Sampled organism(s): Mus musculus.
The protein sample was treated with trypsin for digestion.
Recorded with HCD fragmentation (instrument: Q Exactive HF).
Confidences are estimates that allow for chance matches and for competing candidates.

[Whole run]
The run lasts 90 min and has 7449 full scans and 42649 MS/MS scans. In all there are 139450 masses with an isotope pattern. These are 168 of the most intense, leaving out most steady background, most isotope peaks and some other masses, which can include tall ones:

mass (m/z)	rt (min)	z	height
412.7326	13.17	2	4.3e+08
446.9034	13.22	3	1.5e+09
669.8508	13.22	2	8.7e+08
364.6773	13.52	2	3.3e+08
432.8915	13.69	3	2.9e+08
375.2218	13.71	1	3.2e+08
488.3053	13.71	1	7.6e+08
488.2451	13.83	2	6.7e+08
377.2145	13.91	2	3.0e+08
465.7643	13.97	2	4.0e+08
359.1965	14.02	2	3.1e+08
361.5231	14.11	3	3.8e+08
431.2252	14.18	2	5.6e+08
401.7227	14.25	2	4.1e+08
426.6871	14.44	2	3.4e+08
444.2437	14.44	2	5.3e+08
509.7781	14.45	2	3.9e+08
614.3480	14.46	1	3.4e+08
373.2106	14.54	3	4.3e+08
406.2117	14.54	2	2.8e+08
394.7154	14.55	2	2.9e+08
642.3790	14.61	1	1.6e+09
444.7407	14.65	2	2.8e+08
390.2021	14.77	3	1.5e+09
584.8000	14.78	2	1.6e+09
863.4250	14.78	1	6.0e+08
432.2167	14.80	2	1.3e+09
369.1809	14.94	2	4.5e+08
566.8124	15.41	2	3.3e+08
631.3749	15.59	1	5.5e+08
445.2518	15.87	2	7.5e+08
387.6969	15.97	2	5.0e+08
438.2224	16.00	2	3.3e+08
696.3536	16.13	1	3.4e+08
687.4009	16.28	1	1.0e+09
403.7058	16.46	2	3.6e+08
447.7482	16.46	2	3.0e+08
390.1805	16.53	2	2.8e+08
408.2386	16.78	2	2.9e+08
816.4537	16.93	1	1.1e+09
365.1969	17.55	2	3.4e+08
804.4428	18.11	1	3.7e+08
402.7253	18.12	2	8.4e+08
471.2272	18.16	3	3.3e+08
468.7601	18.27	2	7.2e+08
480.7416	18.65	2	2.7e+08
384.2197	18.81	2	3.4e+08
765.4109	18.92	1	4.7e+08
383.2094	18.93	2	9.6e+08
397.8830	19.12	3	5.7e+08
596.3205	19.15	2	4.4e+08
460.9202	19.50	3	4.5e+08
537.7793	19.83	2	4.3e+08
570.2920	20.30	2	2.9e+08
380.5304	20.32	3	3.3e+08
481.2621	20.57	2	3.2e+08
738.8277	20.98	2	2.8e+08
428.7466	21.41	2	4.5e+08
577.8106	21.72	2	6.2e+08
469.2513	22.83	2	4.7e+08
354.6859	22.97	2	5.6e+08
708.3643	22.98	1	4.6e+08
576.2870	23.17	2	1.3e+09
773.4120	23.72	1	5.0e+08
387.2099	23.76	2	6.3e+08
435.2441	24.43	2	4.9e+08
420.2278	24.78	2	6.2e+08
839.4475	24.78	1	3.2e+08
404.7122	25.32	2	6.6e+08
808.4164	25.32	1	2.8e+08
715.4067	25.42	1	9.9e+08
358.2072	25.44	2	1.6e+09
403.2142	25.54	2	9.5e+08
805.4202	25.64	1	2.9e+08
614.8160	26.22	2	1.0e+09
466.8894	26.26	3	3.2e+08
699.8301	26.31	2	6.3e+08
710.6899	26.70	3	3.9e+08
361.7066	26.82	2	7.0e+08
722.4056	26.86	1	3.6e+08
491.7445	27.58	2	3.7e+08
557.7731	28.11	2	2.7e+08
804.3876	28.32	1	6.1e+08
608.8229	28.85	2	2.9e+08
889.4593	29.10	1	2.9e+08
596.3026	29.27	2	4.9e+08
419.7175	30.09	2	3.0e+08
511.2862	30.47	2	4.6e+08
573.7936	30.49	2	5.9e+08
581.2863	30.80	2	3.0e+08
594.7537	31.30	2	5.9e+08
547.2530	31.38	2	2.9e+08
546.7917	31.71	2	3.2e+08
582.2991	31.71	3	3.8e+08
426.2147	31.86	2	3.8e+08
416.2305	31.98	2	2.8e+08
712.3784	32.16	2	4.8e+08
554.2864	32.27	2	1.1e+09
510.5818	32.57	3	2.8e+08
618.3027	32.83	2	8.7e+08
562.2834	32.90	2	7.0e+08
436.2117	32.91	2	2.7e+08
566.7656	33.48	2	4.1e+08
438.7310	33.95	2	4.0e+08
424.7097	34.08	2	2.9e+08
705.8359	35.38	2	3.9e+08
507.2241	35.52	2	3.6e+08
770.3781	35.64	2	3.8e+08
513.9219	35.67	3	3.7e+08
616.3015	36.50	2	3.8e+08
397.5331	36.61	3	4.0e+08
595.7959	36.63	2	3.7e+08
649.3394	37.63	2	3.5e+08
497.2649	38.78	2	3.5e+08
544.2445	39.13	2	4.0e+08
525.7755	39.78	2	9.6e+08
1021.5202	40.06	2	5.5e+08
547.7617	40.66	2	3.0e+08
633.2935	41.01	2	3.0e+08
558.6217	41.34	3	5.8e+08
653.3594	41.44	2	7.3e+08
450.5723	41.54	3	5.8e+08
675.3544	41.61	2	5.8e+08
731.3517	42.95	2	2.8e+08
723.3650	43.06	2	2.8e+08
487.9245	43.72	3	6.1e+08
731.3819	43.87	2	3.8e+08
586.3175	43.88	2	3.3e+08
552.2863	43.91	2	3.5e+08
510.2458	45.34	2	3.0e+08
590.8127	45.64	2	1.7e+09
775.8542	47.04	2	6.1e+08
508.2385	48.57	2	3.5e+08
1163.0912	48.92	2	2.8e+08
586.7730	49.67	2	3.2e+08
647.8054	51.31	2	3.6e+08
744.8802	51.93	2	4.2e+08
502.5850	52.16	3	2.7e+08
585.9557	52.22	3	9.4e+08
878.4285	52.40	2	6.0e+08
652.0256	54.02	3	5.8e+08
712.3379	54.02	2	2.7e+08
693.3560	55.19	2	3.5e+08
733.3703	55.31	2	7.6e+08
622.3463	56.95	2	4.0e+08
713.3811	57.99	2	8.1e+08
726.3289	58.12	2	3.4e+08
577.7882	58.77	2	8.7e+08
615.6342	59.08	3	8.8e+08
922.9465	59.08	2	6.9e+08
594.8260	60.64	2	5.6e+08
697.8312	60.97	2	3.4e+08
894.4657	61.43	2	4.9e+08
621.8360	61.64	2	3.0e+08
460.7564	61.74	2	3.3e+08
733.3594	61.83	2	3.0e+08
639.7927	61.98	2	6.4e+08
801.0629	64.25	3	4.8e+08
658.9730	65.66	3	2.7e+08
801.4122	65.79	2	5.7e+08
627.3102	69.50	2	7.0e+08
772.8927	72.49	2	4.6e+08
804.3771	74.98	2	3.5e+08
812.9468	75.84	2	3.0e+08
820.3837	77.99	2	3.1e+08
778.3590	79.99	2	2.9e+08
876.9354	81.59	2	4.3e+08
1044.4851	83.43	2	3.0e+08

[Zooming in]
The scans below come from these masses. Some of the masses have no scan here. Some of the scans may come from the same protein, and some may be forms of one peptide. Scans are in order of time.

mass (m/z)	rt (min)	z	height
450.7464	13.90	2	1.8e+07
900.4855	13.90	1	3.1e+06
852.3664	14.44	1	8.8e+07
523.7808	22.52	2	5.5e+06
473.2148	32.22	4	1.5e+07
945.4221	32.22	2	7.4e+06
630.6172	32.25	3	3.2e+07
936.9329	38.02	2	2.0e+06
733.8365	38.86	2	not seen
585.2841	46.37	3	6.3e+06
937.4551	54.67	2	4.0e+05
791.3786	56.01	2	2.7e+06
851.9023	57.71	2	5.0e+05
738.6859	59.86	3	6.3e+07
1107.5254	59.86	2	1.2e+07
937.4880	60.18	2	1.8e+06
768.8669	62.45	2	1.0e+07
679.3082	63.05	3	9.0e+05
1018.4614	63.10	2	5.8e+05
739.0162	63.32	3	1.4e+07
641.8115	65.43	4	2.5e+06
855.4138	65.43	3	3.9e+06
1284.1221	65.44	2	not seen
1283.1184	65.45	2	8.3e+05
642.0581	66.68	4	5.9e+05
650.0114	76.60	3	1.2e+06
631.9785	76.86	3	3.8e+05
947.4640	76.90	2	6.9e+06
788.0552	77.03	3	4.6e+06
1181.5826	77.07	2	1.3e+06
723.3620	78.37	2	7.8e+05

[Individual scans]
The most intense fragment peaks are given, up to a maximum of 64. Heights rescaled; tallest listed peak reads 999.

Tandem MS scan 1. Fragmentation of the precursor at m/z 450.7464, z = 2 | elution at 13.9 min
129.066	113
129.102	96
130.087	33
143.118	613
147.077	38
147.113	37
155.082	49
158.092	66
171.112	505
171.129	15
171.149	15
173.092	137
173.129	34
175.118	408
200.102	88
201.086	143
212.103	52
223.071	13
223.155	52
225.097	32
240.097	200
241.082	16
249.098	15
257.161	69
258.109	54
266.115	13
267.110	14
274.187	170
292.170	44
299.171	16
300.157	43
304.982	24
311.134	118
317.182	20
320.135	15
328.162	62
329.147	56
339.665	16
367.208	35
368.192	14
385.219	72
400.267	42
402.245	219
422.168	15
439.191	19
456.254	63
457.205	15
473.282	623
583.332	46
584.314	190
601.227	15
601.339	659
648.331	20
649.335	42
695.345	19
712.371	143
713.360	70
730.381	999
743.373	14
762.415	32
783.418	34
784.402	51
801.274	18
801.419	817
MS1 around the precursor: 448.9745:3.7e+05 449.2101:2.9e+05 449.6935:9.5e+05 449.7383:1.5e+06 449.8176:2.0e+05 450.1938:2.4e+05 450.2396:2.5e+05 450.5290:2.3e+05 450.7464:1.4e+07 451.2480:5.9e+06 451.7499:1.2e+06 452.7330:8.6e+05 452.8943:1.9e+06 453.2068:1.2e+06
Ion assignments: a2 (143.118), y1-NH3 (158.092), b2 (171.112), int. AE-CO (173.092), y1 (175.118), int. QA (200.102), int. AE (201.086), int. EQ-H2O (240.097), y2-NH3 (257.161), int. EQ (258.109), y2 (274.187), int. AQV (299.171), b3 (300.157), int. AEQ-H2O (311.134), int. QAQ (328.162), int. AEQ (329.147), y3-NH3 (385.219), y3 (402.245), y4-NH3 (456.254), int. EQAQ (457.205), y4 (473.282), y5-NH3 (584.314), y5 (601.339), y6-H2O (712.371), y6-NH3 (713.360), y6 (730.381), y7 (801.419)
First choice: VAEQAQVR
P(correct): 99%
Also possible: none
Source protein: Multidrug and toxin extrusion protein 2 (Slc47a2, Q3V050)

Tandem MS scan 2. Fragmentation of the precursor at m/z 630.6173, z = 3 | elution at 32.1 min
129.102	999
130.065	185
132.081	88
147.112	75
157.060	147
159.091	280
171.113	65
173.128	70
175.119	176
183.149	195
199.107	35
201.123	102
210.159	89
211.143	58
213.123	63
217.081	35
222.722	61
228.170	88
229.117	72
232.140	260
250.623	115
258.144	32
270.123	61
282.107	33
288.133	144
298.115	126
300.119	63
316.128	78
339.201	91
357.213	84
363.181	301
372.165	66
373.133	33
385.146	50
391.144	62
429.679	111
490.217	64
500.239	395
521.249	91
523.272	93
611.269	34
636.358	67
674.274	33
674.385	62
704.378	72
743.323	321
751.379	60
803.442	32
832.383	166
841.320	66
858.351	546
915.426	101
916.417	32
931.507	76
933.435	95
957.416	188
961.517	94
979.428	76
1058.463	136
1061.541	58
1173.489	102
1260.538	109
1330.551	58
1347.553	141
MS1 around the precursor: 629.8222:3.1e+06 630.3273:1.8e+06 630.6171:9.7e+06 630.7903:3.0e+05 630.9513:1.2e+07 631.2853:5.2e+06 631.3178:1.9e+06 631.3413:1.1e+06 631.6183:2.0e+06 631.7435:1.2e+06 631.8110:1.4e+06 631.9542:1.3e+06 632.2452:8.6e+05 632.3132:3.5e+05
Ion assignments: Imm-W (159.091), int. TV-CO (173.128), y1 (175.119), int. TV (201.123), b2-H2O (210.159), b2-NH3 (211.143), int. DT (217.081), b2 (228.170), int. VE (229.117), y2 (232.140), y4^2 (250.623), int. EW-CO (288.133), int. EW-H2O (298.115), int. EW (316.128), b3-H2O (339.201), b3 (357.213), y3 (363.181), y6^2 (372.165), int. SSDT (391.144), y7^2 (429.679), y4 (500.239), y5-H2O (611.269), y12^2 (674.274), y6 (743.323), b7 (832.383), y7-NH3 (841.320), y7 (858.351), b8-H2O (915.426), b8 (933.435), y8 (957.416), y9 (1058.463), y10 (1173.489), y11 (1260.538), y12 (1347.553)
First choice: KVEWSSDTVDNEHMGR
P(correct): 99%
Also possible: none
Source protein: E3 ubiquitin-protein ligase PPP1R11 (Ppp1r11, Q8K1L5)

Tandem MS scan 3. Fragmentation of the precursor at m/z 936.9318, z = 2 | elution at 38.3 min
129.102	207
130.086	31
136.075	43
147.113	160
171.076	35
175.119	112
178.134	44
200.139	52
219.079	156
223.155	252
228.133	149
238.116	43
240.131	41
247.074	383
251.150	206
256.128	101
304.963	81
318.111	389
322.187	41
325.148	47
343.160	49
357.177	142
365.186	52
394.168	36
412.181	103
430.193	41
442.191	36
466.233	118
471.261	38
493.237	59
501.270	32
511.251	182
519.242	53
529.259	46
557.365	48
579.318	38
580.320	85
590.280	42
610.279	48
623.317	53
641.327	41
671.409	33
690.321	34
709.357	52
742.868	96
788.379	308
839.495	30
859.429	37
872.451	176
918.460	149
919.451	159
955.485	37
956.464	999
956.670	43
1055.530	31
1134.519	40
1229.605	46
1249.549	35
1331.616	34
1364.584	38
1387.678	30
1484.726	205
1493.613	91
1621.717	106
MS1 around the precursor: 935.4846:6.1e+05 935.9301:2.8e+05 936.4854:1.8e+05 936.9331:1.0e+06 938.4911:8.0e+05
Ion assignments: y1-H2O (129.102), y1-NH3 (130.086), y1 (147.113), a2 (219.079), b2 (247.074), int. PGT (256.128), b3 (318.111), int. PGTS (343.160), int. PGTSS (430.193), int. PTAGN[Deamidated] (442.191), y5 (519.242), int. PGTSSV (529.259), y6 (590.280), y16^2 (742.868), y8 (788.379), y9 (859.429), y10 (956.464), y11 (1055.530), y13 (1229.605), y15 (1387.678), y16 (1484.726)
First choice: DMAAPGTSSVPAPTAGN[Deamidated]AEK
P(correct): 90%
Also possible: none
Source protein: Probable ATP-dependent RNA helicase DDX46 (Ddx46, Q569Z5)

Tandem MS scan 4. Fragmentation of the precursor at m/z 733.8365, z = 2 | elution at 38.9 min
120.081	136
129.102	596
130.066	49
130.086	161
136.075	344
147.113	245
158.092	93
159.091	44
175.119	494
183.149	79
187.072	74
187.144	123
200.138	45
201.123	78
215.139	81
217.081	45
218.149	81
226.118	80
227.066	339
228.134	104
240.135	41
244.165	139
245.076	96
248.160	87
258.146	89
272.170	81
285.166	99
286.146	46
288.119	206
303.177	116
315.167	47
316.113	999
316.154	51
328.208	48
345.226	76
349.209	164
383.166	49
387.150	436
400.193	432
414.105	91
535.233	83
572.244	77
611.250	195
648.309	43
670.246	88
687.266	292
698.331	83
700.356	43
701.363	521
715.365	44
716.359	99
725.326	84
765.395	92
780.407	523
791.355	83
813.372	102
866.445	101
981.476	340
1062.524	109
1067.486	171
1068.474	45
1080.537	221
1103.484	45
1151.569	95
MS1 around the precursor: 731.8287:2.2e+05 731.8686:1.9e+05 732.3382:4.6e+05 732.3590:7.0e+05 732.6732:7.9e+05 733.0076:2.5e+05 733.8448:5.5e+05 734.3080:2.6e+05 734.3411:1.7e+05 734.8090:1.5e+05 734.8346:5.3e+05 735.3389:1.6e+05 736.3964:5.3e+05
Ion assignments: Imm-Y (136.075), y1-NH3 (158.092), y1 (175.119), b2 (285.166), b3-NH3 (383.166), b3 (400.193), b5 (572.244), b6-NH3 (670.246), b6 (687.266), prec-NH3^2 (725.326), y6 (780.407), y9 (1067.486)
First choice: RQN[Deamidated]GDDPLMTYR
P(correct): 35%
Also possible: none
Source protein: Prelamin-A/C (Lmna, P48678), if the peptide is right

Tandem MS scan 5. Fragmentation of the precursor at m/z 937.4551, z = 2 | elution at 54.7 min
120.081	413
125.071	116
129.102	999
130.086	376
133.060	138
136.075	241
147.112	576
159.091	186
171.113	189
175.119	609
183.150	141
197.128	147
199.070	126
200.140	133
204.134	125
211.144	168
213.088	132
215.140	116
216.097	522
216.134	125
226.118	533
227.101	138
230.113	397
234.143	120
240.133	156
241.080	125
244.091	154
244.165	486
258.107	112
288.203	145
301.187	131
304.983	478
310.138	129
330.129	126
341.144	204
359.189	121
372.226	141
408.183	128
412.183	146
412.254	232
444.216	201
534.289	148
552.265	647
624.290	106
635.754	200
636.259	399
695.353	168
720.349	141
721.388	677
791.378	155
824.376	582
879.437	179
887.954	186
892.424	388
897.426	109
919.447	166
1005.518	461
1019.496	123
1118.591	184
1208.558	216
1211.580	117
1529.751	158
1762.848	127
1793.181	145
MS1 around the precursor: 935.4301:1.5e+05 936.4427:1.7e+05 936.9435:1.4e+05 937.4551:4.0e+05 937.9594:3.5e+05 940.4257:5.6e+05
Ion assignments: y1-H2O (129.102), y1-NH3 (130.086), y1 (147.112), b2-NH3 (199.070), b2 (216.097), int. AAD (258.107), int. PQD (341.144), y3-NH3 (359.189), int. PQDA (412.183), y5 (534.289), y7 (720.349), y8 (791.378), y9 (892.424), y10 (1005.518), y11 (1118.591), b12-NH3 (1208.558), y15 (1529.751)
First choice: SQEPQDALLTAADSAQTK
P(correct): 99%
Also possible: none
Source protein: Zinc finger protein 217 (Zfp217, Q3U0X6)

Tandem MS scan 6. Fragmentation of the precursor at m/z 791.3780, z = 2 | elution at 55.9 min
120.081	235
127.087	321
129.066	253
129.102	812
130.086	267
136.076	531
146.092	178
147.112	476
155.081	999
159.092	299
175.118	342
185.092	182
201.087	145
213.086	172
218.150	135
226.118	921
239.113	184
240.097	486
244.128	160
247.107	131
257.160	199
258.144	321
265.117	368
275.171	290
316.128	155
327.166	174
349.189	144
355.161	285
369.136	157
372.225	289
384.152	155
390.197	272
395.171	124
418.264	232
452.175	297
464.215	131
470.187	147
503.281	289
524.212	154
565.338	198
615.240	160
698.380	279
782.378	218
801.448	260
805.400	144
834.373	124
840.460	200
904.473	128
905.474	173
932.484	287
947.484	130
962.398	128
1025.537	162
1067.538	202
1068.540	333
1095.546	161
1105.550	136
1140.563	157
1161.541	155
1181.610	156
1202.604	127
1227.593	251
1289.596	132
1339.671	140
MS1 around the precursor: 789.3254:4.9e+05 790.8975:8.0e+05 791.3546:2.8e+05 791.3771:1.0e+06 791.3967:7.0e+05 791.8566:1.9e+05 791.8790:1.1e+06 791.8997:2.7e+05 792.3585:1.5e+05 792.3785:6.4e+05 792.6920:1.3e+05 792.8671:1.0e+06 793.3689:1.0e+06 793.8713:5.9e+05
Ion assignments: y1-H2O (129.102), y1-NH3 (130.086), Imm-Y (136.076), y1 (147.112), b2-H2O (239.113), b2-NH3 (240.097), y2-H2O (257.160), y2-NH3 (258.144), y2 (275.171), b3-NH3 (369.136), y3 (390.197), b4-NH3 (470.187), y4 (503.281), prec-H2O^2 (782.378), y7 (801.448), y8 (932.484), b8-H2O (962.398), y9 (1095.546)
First choice: QQETYMAQVLDQK
P(correct): 99%
Also possible: none
Source protein: Spermatogenesis-associated protein 24 (Spata24, Q6P926)

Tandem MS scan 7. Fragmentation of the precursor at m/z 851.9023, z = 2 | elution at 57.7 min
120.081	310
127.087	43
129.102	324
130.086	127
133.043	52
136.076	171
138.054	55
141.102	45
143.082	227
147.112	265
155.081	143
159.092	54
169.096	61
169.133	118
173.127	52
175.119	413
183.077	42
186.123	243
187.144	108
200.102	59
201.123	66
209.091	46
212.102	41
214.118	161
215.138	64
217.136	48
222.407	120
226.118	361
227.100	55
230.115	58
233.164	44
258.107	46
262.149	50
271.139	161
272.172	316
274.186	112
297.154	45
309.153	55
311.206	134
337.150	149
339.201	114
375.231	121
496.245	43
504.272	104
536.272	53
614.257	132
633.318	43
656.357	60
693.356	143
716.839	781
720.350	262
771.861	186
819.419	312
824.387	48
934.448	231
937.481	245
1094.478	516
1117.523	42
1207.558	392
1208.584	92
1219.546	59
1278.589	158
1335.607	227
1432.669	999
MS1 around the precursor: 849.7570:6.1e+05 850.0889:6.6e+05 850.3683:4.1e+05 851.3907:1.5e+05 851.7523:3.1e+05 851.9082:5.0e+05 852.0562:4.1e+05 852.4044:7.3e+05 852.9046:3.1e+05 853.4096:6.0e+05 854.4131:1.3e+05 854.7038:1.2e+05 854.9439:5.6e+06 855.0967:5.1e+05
Ion assignments: int. PG-CO (127.087), Imm-C(cam) (133.043), b2 (143.082), int. PG (155.081), int. LS-CO (173.127), y1 (175.119), int. AQ (200.102), int. LS (201.123), int. QP (226.118), y2 (262.149), b3 (271.139), int. AQP (297.154), int. PGAL (339.201), y3 (375.231), b6 (496.245), y4 (504.272), int. PGALC[Carbamidomethyl]D (614.257), y5 (633.318), y13^2 (716.839), y6 (720.350), y14-H2O^2 (771.861), y7 (819.419), y8 (934.448), y9 (1094.478), y10 (1207.558), y11 (1278.589), y12 (1335.607), y13 (1432.669)
First choice: AAQPGALC[Carbamidomethyl]DVSEELSR
P(correct): 99%
Also possible: none
Source protein: Alpha-taxilin (Txlna, Q6PAM1)

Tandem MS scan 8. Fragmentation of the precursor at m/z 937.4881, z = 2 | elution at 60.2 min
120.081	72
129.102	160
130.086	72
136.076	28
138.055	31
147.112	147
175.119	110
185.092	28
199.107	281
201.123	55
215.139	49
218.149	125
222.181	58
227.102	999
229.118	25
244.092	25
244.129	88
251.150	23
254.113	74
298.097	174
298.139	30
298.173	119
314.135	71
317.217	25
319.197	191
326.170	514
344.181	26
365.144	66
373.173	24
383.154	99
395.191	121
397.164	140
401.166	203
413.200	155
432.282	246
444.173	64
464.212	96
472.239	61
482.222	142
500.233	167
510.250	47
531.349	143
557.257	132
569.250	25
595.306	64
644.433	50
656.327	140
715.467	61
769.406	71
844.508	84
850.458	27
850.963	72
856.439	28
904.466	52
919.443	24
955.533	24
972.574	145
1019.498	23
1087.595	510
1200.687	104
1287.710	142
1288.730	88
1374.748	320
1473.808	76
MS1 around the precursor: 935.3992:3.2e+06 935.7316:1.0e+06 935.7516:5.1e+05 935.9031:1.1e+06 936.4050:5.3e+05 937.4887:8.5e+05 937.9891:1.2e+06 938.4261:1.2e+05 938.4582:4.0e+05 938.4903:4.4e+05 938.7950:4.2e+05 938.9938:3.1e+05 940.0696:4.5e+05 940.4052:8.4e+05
Ion assignments: y1-H2O (129.102), y1-NH3 (130.086), y1 (147.112), int. SP (185.092), int. PE-CO (199.107), y2-NH3 (201.123), int. LT (215.139), y2 (218.149), int. PE (227.102), int. EV (229.118), int. N[Deamidated]Q (244.092), a3 (244.129), b3-H2O (254.113), int. SPE (314.135), y3 (319.197), int. PEV (326.170), a4 (373.173), b4-H2O (383.154), b4 (401.166), int. SPEV (413.200), y4 (432.282), int. N[Deamidated]QEA (444.173), a5 (472.239), b5-H2O (482.222), b5 (500.233), y5 (531.349), b6-H2O (569.250), y6 (644.433), y7 (715.467), y8 (844.508), y16^2 (850.458), y9-NH3 (955.533), y9 (972.574), y10 (1087.595), y11 (1200.687), y12 (1287.710), y13 (1374.748), y14 (1473.808)
First choice: SSPEVSSIN[Deamidated]QEALVLTAK
P(correct): 99%
Also possible: none
Source protein: Chromatin accessibility complex protein 1 (Chrac1, Q9JKP8)

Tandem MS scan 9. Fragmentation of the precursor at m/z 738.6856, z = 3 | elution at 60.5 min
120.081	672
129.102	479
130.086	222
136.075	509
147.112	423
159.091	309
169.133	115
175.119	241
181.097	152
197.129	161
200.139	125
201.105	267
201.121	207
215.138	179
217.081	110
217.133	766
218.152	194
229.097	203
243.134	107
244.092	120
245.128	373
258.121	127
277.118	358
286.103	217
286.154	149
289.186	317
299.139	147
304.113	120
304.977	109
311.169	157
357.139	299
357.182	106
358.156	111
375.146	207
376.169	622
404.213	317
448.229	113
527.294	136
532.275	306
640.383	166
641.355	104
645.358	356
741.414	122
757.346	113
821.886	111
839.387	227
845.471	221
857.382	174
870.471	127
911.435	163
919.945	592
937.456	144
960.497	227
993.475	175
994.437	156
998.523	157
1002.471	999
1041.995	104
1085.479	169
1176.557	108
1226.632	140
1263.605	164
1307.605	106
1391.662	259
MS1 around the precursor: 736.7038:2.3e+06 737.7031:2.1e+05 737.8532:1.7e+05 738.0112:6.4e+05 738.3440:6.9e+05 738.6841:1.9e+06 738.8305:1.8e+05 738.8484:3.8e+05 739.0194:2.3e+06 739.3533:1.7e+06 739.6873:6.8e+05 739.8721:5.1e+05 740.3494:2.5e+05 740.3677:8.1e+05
Ion assignments: Imm-F (120.081), y1-H2O (129.102), y1-NH3 (130.086), y1 (147.112), int. PV-CO (169.133), int. PV (197.129), y2-H2O (200.139), a2 (201.105), y2-NH3 (201.121), int. SE (217.081), int. PF-CO (217.133), y2 (218.152), b2 (229.097), int. QD (244.092), int. PF (245.128), int. SSE-H2O (286.103), y3 (289.186), int. SSE (304.113), int. PVN (311.169), b3-H2O (358.156), b3 (376.169), y4 (404.213), int. PVNH (448.229), y5 (532.275), y6 (645.358), y7-NH3 (741.414), y16^2 (821.886), y8 (845.471), y18-NH3^2 (911.435), y18^2 (919.945), y9 (960.497), y19^2 (993.475), y20^2 (1041.995), y12 (1263.605), y14 (1391.662)
First choice: MPFPVNHGASSEDSLLQDAAK
P(correct): 99%
Also possible: none
Source protein: Ubiquitin carboxyl-terminal hydrolase isozyme L1 (Uchl1, Q9R0P9)

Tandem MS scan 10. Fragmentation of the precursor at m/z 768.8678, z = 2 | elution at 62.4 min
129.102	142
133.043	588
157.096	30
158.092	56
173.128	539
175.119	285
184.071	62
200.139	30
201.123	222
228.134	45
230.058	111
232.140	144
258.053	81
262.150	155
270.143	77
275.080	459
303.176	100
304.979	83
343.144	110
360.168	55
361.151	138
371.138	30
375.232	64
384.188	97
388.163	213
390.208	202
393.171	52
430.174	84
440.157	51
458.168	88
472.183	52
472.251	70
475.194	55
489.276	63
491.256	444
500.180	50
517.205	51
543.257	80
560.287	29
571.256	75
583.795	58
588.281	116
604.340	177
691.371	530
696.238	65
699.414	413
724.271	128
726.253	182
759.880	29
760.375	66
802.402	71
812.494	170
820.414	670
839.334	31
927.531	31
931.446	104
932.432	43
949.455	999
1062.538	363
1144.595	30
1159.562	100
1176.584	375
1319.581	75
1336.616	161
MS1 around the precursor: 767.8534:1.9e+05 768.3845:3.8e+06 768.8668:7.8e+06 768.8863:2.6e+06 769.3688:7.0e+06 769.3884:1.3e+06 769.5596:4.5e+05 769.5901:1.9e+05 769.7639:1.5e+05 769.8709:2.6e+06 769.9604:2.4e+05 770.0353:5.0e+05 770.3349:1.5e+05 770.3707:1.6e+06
Ion assignments: Imm-C(cam) (133.043), y1-NH3 (158.092), a2 (173.128), y1 (175.119), int. NL-CO (200.139), b2 (201.123), int. NL (228.134), y2 (232.140), int. C[Carbamidomethyl]N (275.080), y3 (303.176), b3-H2O (343.144), b3 (361.151), int. LC[Carbamidomethyl]N (388.163), y4 (390.208), b4-NH3 (458.168), b4 (475.194), y5 (491.256), int. C[Carbamidomethyl]NLE (517.205), a5 (560.287), b5-NH3 (571.256), b5 (588.281), y6 (604.340), y7 (691.371), y8-H2O (802.402), y8 (820.414), y9-H2O (931.446), y9-NH3 (932.432), y9 (949.455), y10 (1062.538), y11-NH3 (1159.562), y11 (1176.584), y12-NH3 (1319.581), y12 (1336.616)
First choice: SLC[Carbamidomethyl]NLEESITSAGR
P(correct): 99%
Also possible: none
Source protein: Protein FAM98B (Fam98b, Q80VD1)

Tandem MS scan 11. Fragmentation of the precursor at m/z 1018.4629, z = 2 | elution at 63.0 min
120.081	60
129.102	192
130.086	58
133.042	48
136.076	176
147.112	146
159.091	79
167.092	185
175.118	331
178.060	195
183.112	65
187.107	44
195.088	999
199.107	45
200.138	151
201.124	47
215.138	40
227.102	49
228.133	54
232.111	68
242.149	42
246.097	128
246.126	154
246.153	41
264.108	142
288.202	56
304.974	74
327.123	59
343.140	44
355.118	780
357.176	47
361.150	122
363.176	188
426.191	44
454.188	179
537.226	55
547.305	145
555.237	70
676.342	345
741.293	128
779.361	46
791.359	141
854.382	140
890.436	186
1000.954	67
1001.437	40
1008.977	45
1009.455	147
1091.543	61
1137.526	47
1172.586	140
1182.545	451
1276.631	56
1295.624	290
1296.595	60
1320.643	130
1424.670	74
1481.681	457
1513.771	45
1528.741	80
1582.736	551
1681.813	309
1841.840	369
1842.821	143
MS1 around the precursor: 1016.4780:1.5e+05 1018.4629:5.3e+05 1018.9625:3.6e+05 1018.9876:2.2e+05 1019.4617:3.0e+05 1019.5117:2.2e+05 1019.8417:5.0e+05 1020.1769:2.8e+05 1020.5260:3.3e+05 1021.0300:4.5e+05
Ion assignments: Imm-C(cam) (133.042), Imm-Y (136.076), a2 (167.092), y1 (175.118), int. VT-H2O (183.112), b2 (195.088), int. VT (201.124), y2 (288.202), a3 (327.123), b3 (355.118), a4 (426.191), b4 (454.188), b5-H2O (537.226), y4 (547.305), b5 (555.237), y5 (676.342), b7 (741.293), y6 (791.359), b8 (854.382), y7 (890.436), prec-H2O^2 (1009.455), y9 (1182.545), y10 (1295.624), y11 (1424.670), y12 (1481.681), y13 (1582.736), y14 (1681.813), y15 (1841.840)
First choice: GHC[Carbamidomethyl]VTGEIYEVDEQMLR
P(correct): 99%
Also possible: none
Source protein: Gamma-glutamylaminecyclotransferase (Ggact, Q923B0)

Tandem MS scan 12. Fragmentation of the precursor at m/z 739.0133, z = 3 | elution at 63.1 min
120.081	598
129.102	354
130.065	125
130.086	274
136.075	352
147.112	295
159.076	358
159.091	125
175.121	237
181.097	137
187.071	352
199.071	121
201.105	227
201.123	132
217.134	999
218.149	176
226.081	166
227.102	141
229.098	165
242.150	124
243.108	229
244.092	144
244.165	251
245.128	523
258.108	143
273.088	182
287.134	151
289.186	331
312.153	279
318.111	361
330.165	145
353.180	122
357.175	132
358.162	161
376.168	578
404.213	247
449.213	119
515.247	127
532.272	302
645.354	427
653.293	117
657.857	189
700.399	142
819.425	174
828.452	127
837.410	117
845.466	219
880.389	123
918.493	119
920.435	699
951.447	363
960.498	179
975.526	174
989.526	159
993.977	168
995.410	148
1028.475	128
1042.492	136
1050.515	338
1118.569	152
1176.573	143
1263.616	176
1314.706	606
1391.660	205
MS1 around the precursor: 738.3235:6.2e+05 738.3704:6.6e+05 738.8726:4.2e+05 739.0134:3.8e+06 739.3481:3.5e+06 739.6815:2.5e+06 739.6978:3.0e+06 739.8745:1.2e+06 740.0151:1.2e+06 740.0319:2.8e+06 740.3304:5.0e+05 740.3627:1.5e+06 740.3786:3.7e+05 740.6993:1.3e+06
Compared with scan 9, the neutral mass is about 0.98 Da heavier. Shared peaks include scan 9's y3, y4, y5, y6, y8, y9, y12 and y14. Shifted by that mass, divided by the ion's charge: that scan's y18^2 to 920.435, y19^2 to 993.977, y20^2 to 1042.492.
Ion assignments: Imm-F (120.081), y1-H2O (129.102), y1-NH3 (130.086), y1 (147.112), a2 (201.105), y2-NH3 (201.123), y2 (218.149), b2 (229.098), int. DAA (258.108), y3 (289.186), int. PVN[Deamidated] (312.153), int. LQD (357.175), b3-H2O (358.162), b3 (376.168), y4 (404.213), int. PVN[Deamidated]H (449.213), y5-NH3 (515.247), y5 (532.272), y6 (645.354), y8-NH3 (828.452), y8 (845.466), y18^2 (920.435), y9 (960.498), y19^2 (993.977), y20^2 (1042.492), y11 (1176.573), y12 (1263.616), y14 (1391.660)
First choice: MPFPVN[Deamidated]HGASSEDSLLQDAAK
P(correct): 85%
Also possible: none
Source protein: Ubiquitin carboxyl-terminal hydrolase isozyme L1 (Uchl1, Q9R0P9)

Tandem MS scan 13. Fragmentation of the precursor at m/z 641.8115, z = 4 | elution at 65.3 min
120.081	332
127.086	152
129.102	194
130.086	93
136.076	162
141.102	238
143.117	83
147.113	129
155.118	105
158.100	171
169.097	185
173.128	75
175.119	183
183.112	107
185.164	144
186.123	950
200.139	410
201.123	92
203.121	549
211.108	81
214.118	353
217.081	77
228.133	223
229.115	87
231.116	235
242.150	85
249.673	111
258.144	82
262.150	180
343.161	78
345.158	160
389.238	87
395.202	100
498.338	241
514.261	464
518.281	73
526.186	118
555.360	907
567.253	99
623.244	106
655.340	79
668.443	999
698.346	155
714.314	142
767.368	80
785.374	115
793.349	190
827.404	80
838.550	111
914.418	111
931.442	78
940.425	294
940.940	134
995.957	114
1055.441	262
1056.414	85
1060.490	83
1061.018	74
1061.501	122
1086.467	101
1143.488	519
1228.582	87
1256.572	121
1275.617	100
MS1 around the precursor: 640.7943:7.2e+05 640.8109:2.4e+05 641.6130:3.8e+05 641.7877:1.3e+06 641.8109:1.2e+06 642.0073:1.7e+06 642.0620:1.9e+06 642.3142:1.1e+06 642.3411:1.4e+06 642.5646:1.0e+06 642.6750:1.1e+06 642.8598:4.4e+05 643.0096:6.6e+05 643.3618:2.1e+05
Ion assignments: Imm-F (120.081), y1-H2O (129.102), y1-NH3 (130.086), y1 (147.113), a2 (186.123), b2 (214.118), y2-H2O (258.144), b3 (345.158), y3 (389.238), y4 (518.281), y5 (655.340), y6-NH3 (785.374), y7-NH3 (914.418), y7 (931.442), y16-NH3^2 (995.957), y8 (1060.490), y10 (1275.617)
First choice: NVMVLQDENFVSKEEFHEIEK
P(correct): 99%
Also possible: none
Source protein: Spermatogenesis-associated protein 24 (Spata24, Q6P926)
Probable second peptide in the scan: NLDFGIDMDSR, charge 2, m/z 641.79; its peaks: y1 (175.119), b2 (228.133), y2 (262.150), b3 (343.161), y5 (623.244), y7 (793.349), y9 (1055.441)

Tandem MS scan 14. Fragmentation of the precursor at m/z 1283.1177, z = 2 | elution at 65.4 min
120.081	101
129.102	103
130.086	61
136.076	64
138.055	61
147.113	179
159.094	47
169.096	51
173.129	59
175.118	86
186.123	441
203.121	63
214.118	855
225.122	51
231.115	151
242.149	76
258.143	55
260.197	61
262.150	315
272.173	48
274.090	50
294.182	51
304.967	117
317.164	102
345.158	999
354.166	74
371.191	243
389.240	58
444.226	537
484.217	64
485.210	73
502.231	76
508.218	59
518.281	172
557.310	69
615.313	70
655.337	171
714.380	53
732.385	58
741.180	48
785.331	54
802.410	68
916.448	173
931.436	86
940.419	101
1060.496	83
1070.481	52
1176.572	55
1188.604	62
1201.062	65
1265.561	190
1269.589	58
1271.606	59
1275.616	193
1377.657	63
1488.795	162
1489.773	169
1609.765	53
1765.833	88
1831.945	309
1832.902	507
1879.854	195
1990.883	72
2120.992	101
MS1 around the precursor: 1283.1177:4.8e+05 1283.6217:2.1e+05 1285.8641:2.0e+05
Ion assignments: Imm-F (120.081), y1-H2O (129.102), y1-NH3 (130.086), y1 (147.113), a2 (186.123), int. VM-CO (203.121), b2 (214.118), int. VM (231.115), int. LQ (242.149), y2-H2O (258.143), a3 (317.164), b3 (345.158), y3 (389.240), b4 (444.226), y4 (518.281), b5 (557.310), y5 (655.337), y6 (802.410), y7 (931.436), y8 (1060.496), y9 (1188.604), b20-NH3^2 (1201.062), b11-H2O (1271.606), y10 (1275.616), y15 (1879.854), y16-NH3 (1990.883), y17 (2120.992)
First choice: NVMVLQDENFVSKEEFHEIEK via the M+1 peak
P(correct): 99%
Also possible: none
Source protein: Spermatogenesis-associated protein 24 (Spata24, Q6P926)

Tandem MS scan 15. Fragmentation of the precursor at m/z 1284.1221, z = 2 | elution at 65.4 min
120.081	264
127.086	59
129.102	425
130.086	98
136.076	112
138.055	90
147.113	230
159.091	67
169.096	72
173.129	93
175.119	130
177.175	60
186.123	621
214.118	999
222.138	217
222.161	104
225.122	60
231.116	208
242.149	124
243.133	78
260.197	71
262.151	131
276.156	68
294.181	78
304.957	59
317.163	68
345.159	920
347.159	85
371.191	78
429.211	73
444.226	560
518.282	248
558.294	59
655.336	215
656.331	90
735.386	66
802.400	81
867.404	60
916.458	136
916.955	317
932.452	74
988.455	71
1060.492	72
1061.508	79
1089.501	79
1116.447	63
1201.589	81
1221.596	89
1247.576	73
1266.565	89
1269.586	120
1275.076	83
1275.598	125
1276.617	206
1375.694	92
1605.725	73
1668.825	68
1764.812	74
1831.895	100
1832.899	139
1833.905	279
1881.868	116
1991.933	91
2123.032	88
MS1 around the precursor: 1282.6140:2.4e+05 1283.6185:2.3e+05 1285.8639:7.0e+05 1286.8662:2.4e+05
Ion assignments: Imm-F (120.081), y1-H2O (129.102), y1-NH3 (130.086), y1 (147.113), a2 (186.123), b2 (214.118), int. EI-H2O (225.122), int. VM (231.116), int. LQ (242.149), int. EI (243.133), y2 (276.156), a3 (317.163), b3 (345.159), b4 (444.226), y4 (518.282), y5 (655.336), y6 (802.400), y8 (1060.492), y10 (1275.598), y14 (1764.812)
First choice: NVMVLQDENFVSKEEFHEIEK via the M+3 peak
P(correct): 98%
Also possible: none
Source protein: Spermatogenesis-associated protein 24 (Spata24, Q6P926)

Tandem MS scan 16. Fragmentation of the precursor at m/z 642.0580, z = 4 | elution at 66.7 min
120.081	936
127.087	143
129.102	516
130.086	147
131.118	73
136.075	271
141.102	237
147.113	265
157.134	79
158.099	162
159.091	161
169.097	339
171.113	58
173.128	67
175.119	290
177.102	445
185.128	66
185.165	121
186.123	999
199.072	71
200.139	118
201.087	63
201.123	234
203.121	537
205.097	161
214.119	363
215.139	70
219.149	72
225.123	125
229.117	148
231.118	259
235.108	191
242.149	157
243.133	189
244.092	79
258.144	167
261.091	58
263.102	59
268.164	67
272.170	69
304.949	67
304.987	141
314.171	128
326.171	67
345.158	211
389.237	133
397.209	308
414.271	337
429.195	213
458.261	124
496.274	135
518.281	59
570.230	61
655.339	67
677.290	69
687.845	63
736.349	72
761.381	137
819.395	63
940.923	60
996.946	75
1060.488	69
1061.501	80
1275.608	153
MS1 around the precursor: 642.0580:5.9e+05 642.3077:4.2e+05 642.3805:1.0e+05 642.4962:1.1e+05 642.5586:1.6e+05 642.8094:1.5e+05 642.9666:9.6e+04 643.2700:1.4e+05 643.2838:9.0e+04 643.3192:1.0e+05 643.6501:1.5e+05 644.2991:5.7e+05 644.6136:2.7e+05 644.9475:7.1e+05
Compared with scan 13, this peptide measures about 0.99 Da heavier. The peaks in common include scan 13's b2, b3, y1, y3, y4, y5, y8 and y10.
Ion assignments: Imm-F (120.081), y1-H2O (129.102), y1-NH3 (130.086), y1 (147.113), a2 (186.123), b2 (214.119), y2-H2O (258.144), b3 (345.158), y3 (389.237), y4 (518.281), y5 (655.339), y11^2 (687.845), y12^2 (761.381), y15^2 (940.923), y8 (1060.488), y17^2 (1061.501), y10 (1275.608)
First choice: NVMVLQDEN[Deamidated]FVSKEEFHEIEK
P(correct): 95%
Also possible: none
Source protein: Spermatogenesis-associated protein 24 (Spata24, Q6P926)

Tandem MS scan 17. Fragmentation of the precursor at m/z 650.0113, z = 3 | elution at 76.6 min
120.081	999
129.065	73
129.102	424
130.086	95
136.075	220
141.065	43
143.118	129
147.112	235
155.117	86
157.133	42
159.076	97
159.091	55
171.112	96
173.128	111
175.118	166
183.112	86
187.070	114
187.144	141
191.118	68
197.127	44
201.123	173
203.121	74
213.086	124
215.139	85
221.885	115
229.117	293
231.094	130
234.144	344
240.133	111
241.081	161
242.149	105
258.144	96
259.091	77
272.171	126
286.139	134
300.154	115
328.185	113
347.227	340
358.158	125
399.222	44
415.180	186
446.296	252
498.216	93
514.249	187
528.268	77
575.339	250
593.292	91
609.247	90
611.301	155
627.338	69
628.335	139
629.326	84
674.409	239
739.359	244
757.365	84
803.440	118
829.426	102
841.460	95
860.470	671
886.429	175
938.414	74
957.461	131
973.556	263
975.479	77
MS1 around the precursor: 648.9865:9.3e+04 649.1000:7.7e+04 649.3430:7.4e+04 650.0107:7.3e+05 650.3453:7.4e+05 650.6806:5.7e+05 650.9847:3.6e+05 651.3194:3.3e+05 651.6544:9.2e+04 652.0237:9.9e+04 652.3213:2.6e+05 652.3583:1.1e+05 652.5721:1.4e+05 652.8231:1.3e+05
Ion assignments: Imm-F (120.081), y1-H2O (129.102), y1-NH3 (130.086), int. LG-CO (143.118), y1 (147.112), int. GE-CO (159.076), int. LG (171.112), int. LS-CO (173.128), int. LS-H2O (183.112), int. GE (187.070), int. LS (201.123), y4-NH3^2 (215.139), int. EV (229.117), a2 (231.094), y2 (234.144), int. EK-H2O (240.133), b2-H2O (241.081), int. LQ (242.149), int. EK (258.144), b2 (259.091), int. GEV (286.139), int. LGE (300.154), int. VEV (328.185), y3 (347.227), int. EVE (358.158), int. LGEV (399.222), int. GEVE (415.180), y4 (446.296), b4-H2O (498.216), y5 (575.339), b5-H2O (611.301), y6 (674.409), b6-H2O (739.359), b6 (757.365), y7 (803.440), y8 (860.470), b7-H2O (886.429), b8-H2O (957.461), y9 (973.556), b8 (975.479)
First choice: EEEKLQFALGEVEVLSK
P(correct): 99%
Also possible: none
Source protein: Spermatogenesis-associated protein 24 (Spata24, Q6P926)

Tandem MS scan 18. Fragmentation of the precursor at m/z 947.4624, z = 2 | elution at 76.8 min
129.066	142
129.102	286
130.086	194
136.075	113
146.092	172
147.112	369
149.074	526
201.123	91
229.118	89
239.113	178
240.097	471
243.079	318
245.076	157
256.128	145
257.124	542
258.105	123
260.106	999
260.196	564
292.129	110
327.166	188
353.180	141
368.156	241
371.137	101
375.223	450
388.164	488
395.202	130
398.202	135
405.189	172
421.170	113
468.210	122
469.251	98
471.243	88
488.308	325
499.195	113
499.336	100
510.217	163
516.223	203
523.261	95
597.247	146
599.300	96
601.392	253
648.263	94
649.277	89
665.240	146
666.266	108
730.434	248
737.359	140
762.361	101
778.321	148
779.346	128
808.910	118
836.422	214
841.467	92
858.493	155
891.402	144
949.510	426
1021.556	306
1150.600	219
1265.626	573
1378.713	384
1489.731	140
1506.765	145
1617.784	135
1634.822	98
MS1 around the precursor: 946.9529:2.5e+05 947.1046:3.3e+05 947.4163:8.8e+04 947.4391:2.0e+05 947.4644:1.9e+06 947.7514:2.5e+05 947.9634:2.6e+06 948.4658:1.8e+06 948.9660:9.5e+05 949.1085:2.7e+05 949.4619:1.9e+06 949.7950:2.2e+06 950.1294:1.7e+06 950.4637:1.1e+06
Ion assignments: y1-H2O (129.102), y1-NH3 (130.086), Imm-Y (136.075), y1 (147.112), int. LD-CO (201.123), int. LD (229.118), b2-NH3 (243.079), int. DE (245.076), int. QQ (257.124), b2 (260.106), y2 (260.196), int. YQ (292.129), b3-NH3 (371.137), y3 (375.223), b3 (388.164), int. EYQ (421.170), int. ELLD (471.243), y4 (488.308), b4-NH3 (499.195), b4 (516.223), y5 (601.392), y6 (730.434), y13-H2O^2 (808.910), y7-NH3 (841.467), y7 (858.493), y8 (1021.556), y9 (1150.600), y10 (1265.626), y11 (1378.713), y12-NH3 (1489.731), y12 (1506.765), y13 (1634.822)
First choice: MQQQLDEYQELLDIK
P(correct): 99%
Also possible: none
Source protein: Prelamin-A/C (Lmna, P48678)

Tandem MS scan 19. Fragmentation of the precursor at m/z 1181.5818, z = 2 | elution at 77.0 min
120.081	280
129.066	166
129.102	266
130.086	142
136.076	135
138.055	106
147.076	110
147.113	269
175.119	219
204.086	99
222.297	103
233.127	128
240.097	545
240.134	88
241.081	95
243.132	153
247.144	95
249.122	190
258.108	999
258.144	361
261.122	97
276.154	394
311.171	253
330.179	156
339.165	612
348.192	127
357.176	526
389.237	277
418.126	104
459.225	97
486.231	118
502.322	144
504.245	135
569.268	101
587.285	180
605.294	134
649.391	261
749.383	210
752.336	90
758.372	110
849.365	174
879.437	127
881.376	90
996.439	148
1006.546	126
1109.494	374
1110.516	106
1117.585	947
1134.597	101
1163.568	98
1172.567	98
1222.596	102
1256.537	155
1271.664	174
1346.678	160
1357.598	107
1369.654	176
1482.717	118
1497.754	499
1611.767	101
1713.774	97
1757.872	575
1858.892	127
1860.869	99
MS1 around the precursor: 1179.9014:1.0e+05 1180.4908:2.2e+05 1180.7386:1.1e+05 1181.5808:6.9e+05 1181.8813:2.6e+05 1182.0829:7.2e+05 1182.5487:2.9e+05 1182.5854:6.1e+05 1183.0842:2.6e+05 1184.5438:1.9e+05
Ion assignments: Imm-F (120.081), y1-H2O (129.102), y1-NH3 (130.086), Imm-Y (136.076), y1 (147.113), int. PY-CO (233.127), b2-H2O (240.097), b2-NH3 (241.081), int. EL (243.132), int. VF (247.144), int. FT (249.122), b2 (258.108), y2-H2O (258.144), int. PY (261.122), y2 (276.154), int. VFT-H2O (330.179), b3-H2O (339.165), int. VFT (348.192), b3 (357.176), y3 (389.237), int. TPYP (459.225), b4-H2O (486.231), y4 (502.322), b4 (504.245), b5-H2O (587.285), b5 (605.294), y5 (649.391), y12^2 (749.383), int. PYPEHQ (752.336), y14^2 (879.437), y8 (1006.546), y9-NH3 (1117.585), y9 (1134.597), prec-H2O^2 (1172.567), y10 (1271.664), y12 (1497.754), b14 (1713.774), y14 (1757.872)
First choice: EQVFTPYPEHQELDFLIEK
P(correct): 99%
Also possible: none
Source protein: FAST kinase domain-containing protein 4 (Tbrg4, Q91YM4)

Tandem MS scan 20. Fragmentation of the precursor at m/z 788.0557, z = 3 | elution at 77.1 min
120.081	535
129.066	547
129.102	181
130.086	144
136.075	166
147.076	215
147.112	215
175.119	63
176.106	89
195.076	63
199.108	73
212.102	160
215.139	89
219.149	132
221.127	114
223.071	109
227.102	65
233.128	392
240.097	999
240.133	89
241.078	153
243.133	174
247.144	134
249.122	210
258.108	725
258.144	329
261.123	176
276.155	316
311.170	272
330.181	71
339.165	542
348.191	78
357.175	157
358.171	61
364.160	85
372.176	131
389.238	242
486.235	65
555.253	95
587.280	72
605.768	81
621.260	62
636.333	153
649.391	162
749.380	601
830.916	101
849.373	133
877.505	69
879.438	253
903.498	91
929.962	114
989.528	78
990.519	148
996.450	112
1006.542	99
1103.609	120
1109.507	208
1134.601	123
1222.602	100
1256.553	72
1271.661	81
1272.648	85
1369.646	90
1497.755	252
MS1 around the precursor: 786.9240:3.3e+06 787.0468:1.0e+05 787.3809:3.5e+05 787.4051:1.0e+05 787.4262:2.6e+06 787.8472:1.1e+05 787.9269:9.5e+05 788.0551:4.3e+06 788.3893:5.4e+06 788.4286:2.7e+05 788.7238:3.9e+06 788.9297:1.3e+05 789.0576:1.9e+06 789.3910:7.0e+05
Same neutral mass as scan 19, at another charge and at about the same time. Recurring here: scan 19's y3, y5, y8, y9, y10, y12, y12^2 and y14^2.
Ion assignments: Imm-F (120.081), y1-H2O (129.102), y1-NH3 (130.086), Imm-Y (136.075), y1 (147.112), int. TP (199.108), int. EL-CO (215.139), int. VF-CO (219.149), int. FT-CO (221.127), int. PE (227.102), int. PY-CO (233.128), b2-H2O (240.097), int. EL (243.133), int. VF (247.144), int. FT (249.122), b2 (258.108), y2-H2O (258.144), int. PY (261.123), y2 (276.155), int. VFT-H2O (330.181), b3-H2O (339.165), int. VFT (348.191), b3 (357.175), int. PEH (364.160), y3 (389.238), b4-H2O (486.235), b5-H2O (587.280), int. PEHQE (621.260), y10^2 (636.333), y5 (649.391), y12^2 (749.380), y13^2 (830.916), y7 (877.505), y14^2 (879.438), y15^2 (929.962), y8 (1006.542), y9 (1134.601), y10 (1271.661), y12 (1497.755)
First choice: EQVFTPYPEHQELDFLIEK
P(correct): 99%
Also possible: none
Source protein: FAST kinase domain-containing protein 4 (Tbrg4, Q91YM4)

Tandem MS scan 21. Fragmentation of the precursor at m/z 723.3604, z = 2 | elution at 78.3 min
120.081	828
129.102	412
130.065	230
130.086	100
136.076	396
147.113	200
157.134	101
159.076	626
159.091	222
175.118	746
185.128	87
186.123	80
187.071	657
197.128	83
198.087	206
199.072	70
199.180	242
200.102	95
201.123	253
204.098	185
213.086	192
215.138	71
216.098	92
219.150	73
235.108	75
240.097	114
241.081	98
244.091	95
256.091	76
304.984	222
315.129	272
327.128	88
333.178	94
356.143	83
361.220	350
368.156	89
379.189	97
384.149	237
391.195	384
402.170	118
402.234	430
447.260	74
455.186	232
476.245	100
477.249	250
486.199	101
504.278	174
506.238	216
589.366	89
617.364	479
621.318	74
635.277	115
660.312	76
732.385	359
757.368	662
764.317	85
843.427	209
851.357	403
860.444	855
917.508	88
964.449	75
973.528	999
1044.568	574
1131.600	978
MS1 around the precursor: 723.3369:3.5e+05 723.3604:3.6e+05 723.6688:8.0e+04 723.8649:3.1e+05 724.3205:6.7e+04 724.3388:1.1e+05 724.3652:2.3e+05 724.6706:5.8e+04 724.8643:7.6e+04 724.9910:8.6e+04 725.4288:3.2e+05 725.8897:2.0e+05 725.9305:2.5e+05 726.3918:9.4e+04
Ion assignments: int. AI-CO (157.134), a2 (159.076), y1 (175.118), int. AI (185.128), b2 (187.071), int. QS-H2O (198.087), int. AQ (200.102), int. LS (201.123), int. QS (216.098), int. QD (244.091), b3 (315.129), b4-H2O (384.149), y3 (391.195), b5-H2O (455.186), y4 (504.278), y5 (617.364), y11-H2O^2 (621.318), y6 (732.385), y7-NH3 (843.427), y7 (860.444), y8 (973.528), y9 (1044.568), y10 (1131.600)
First choice: DAQSAIQDLLSER
P(correct): 99%
Also possible: none
Source protein: Golgin-45 (Blzf1, Q8R2X8)

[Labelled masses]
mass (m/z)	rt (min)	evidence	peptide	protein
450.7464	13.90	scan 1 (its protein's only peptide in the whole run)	VAEQAQVR	Slc47a2 (rests on one peptide)
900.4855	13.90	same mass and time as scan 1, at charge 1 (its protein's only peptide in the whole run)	VAEQAQVR	Slc47a2 (rests on one peptide)
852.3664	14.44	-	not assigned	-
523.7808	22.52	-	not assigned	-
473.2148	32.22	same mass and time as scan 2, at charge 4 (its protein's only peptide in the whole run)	KVEWSSDTVDNEHMGR	Ppp1r11 (rests on one peptide)
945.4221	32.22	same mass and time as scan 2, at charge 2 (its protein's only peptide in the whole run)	KVEWSSDTVDNEHMGR	Ppp1r11 (rests on one peptide)
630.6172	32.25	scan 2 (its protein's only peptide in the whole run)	KVEWSSDTVDNEHMGR	Ppp1r11 (rests on one peptide)
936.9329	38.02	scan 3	DMAAPGTSSVPAPTAGN[Deamidated]AEK	Ddx46
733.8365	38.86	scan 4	RQN[Deamidated]GDDPLMTYR (only a guess)	Lmna, if the peptide is right
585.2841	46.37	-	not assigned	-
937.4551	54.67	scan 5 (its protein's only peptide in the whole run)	SQEPQDALLTAADSAQTK	Zfp217 (rests on one peptide)
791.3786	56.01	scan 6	QQETYMAQVLDQK	Spata24
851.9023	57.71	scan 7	AAQPGALC[Carbamidomethyl]DVSEELSR	Txlna
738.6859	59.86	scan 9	MPFPVNHGASSEDSLLQDAAK	Uchl1
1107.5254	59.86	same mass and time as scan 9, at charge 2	MPFPVNHGASSEDSLLQDAAK	Uchl1
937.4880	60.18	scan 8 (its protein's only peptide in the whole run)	SSPEVSSIN[Deamidated]QEALVLTAK	Chrac1 (rests on one peptide)
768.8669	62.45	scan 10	SLC[Carbamidomethyl]NLEESITSAGR	Fam98b
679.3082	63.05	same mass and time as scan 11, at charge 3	GHC[Carbamidomethyl]VTGEIYEVDEQMLR	Ggact
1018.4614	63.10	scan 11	GHC[Carbamidomethyl]VTGEIYEVDEQMLR	Ggact
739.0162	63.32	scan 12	MPFPVN[Deamidated]HGASSEDSLLQDAAK	Uchl1
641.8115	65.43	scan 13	NVMVLQDENFVSKEEFHEIEK	Spata24
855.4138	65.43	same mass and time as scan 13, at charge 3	NVMVLQDENFVSKEEFHEIEK	Spata24
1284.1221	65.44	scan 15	NVMVLQDENFVSKEEFHEIEK via the M+3 peak	Spata24
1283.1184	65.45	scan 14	NVMVLQDENFVSKEEFHEIEK via the M+1 peak	Spata24
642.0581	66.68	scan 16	NVMVLQDEN[Deamidated]FVSKEEFHEIEK	Spata24
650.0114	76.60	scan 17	EEEKLQFALGEVEVLSK	Spata24
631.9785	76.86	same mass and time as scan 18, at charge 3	MQQQLDEYQELLDIK	Lmna
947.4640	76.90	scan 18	MQQQLDEYQELLDIK	Lmna
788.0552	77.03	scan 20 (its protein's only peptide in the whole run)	EQVFTPYPEHQELDFLIEK	Tbrg4 (rests on one peptide)
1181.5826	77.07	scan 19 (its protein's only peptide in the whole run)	EQVFTPYPEHQELDFLIEK	Tbrg4 (rests on one peptide)
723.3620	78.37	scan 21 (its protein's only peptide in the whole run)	DAQSAIQDLLSER	Blzf1 (rests on one peptide)

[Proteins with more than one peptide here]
- Scans 6, 13, 14, 15, 16 and 17: 3 peptides of Spermatogenesis-associated protein 24 (Spata24, Q6P926). These scans cover residues 38-58, 77-93 and 174-186 of its 205 residues.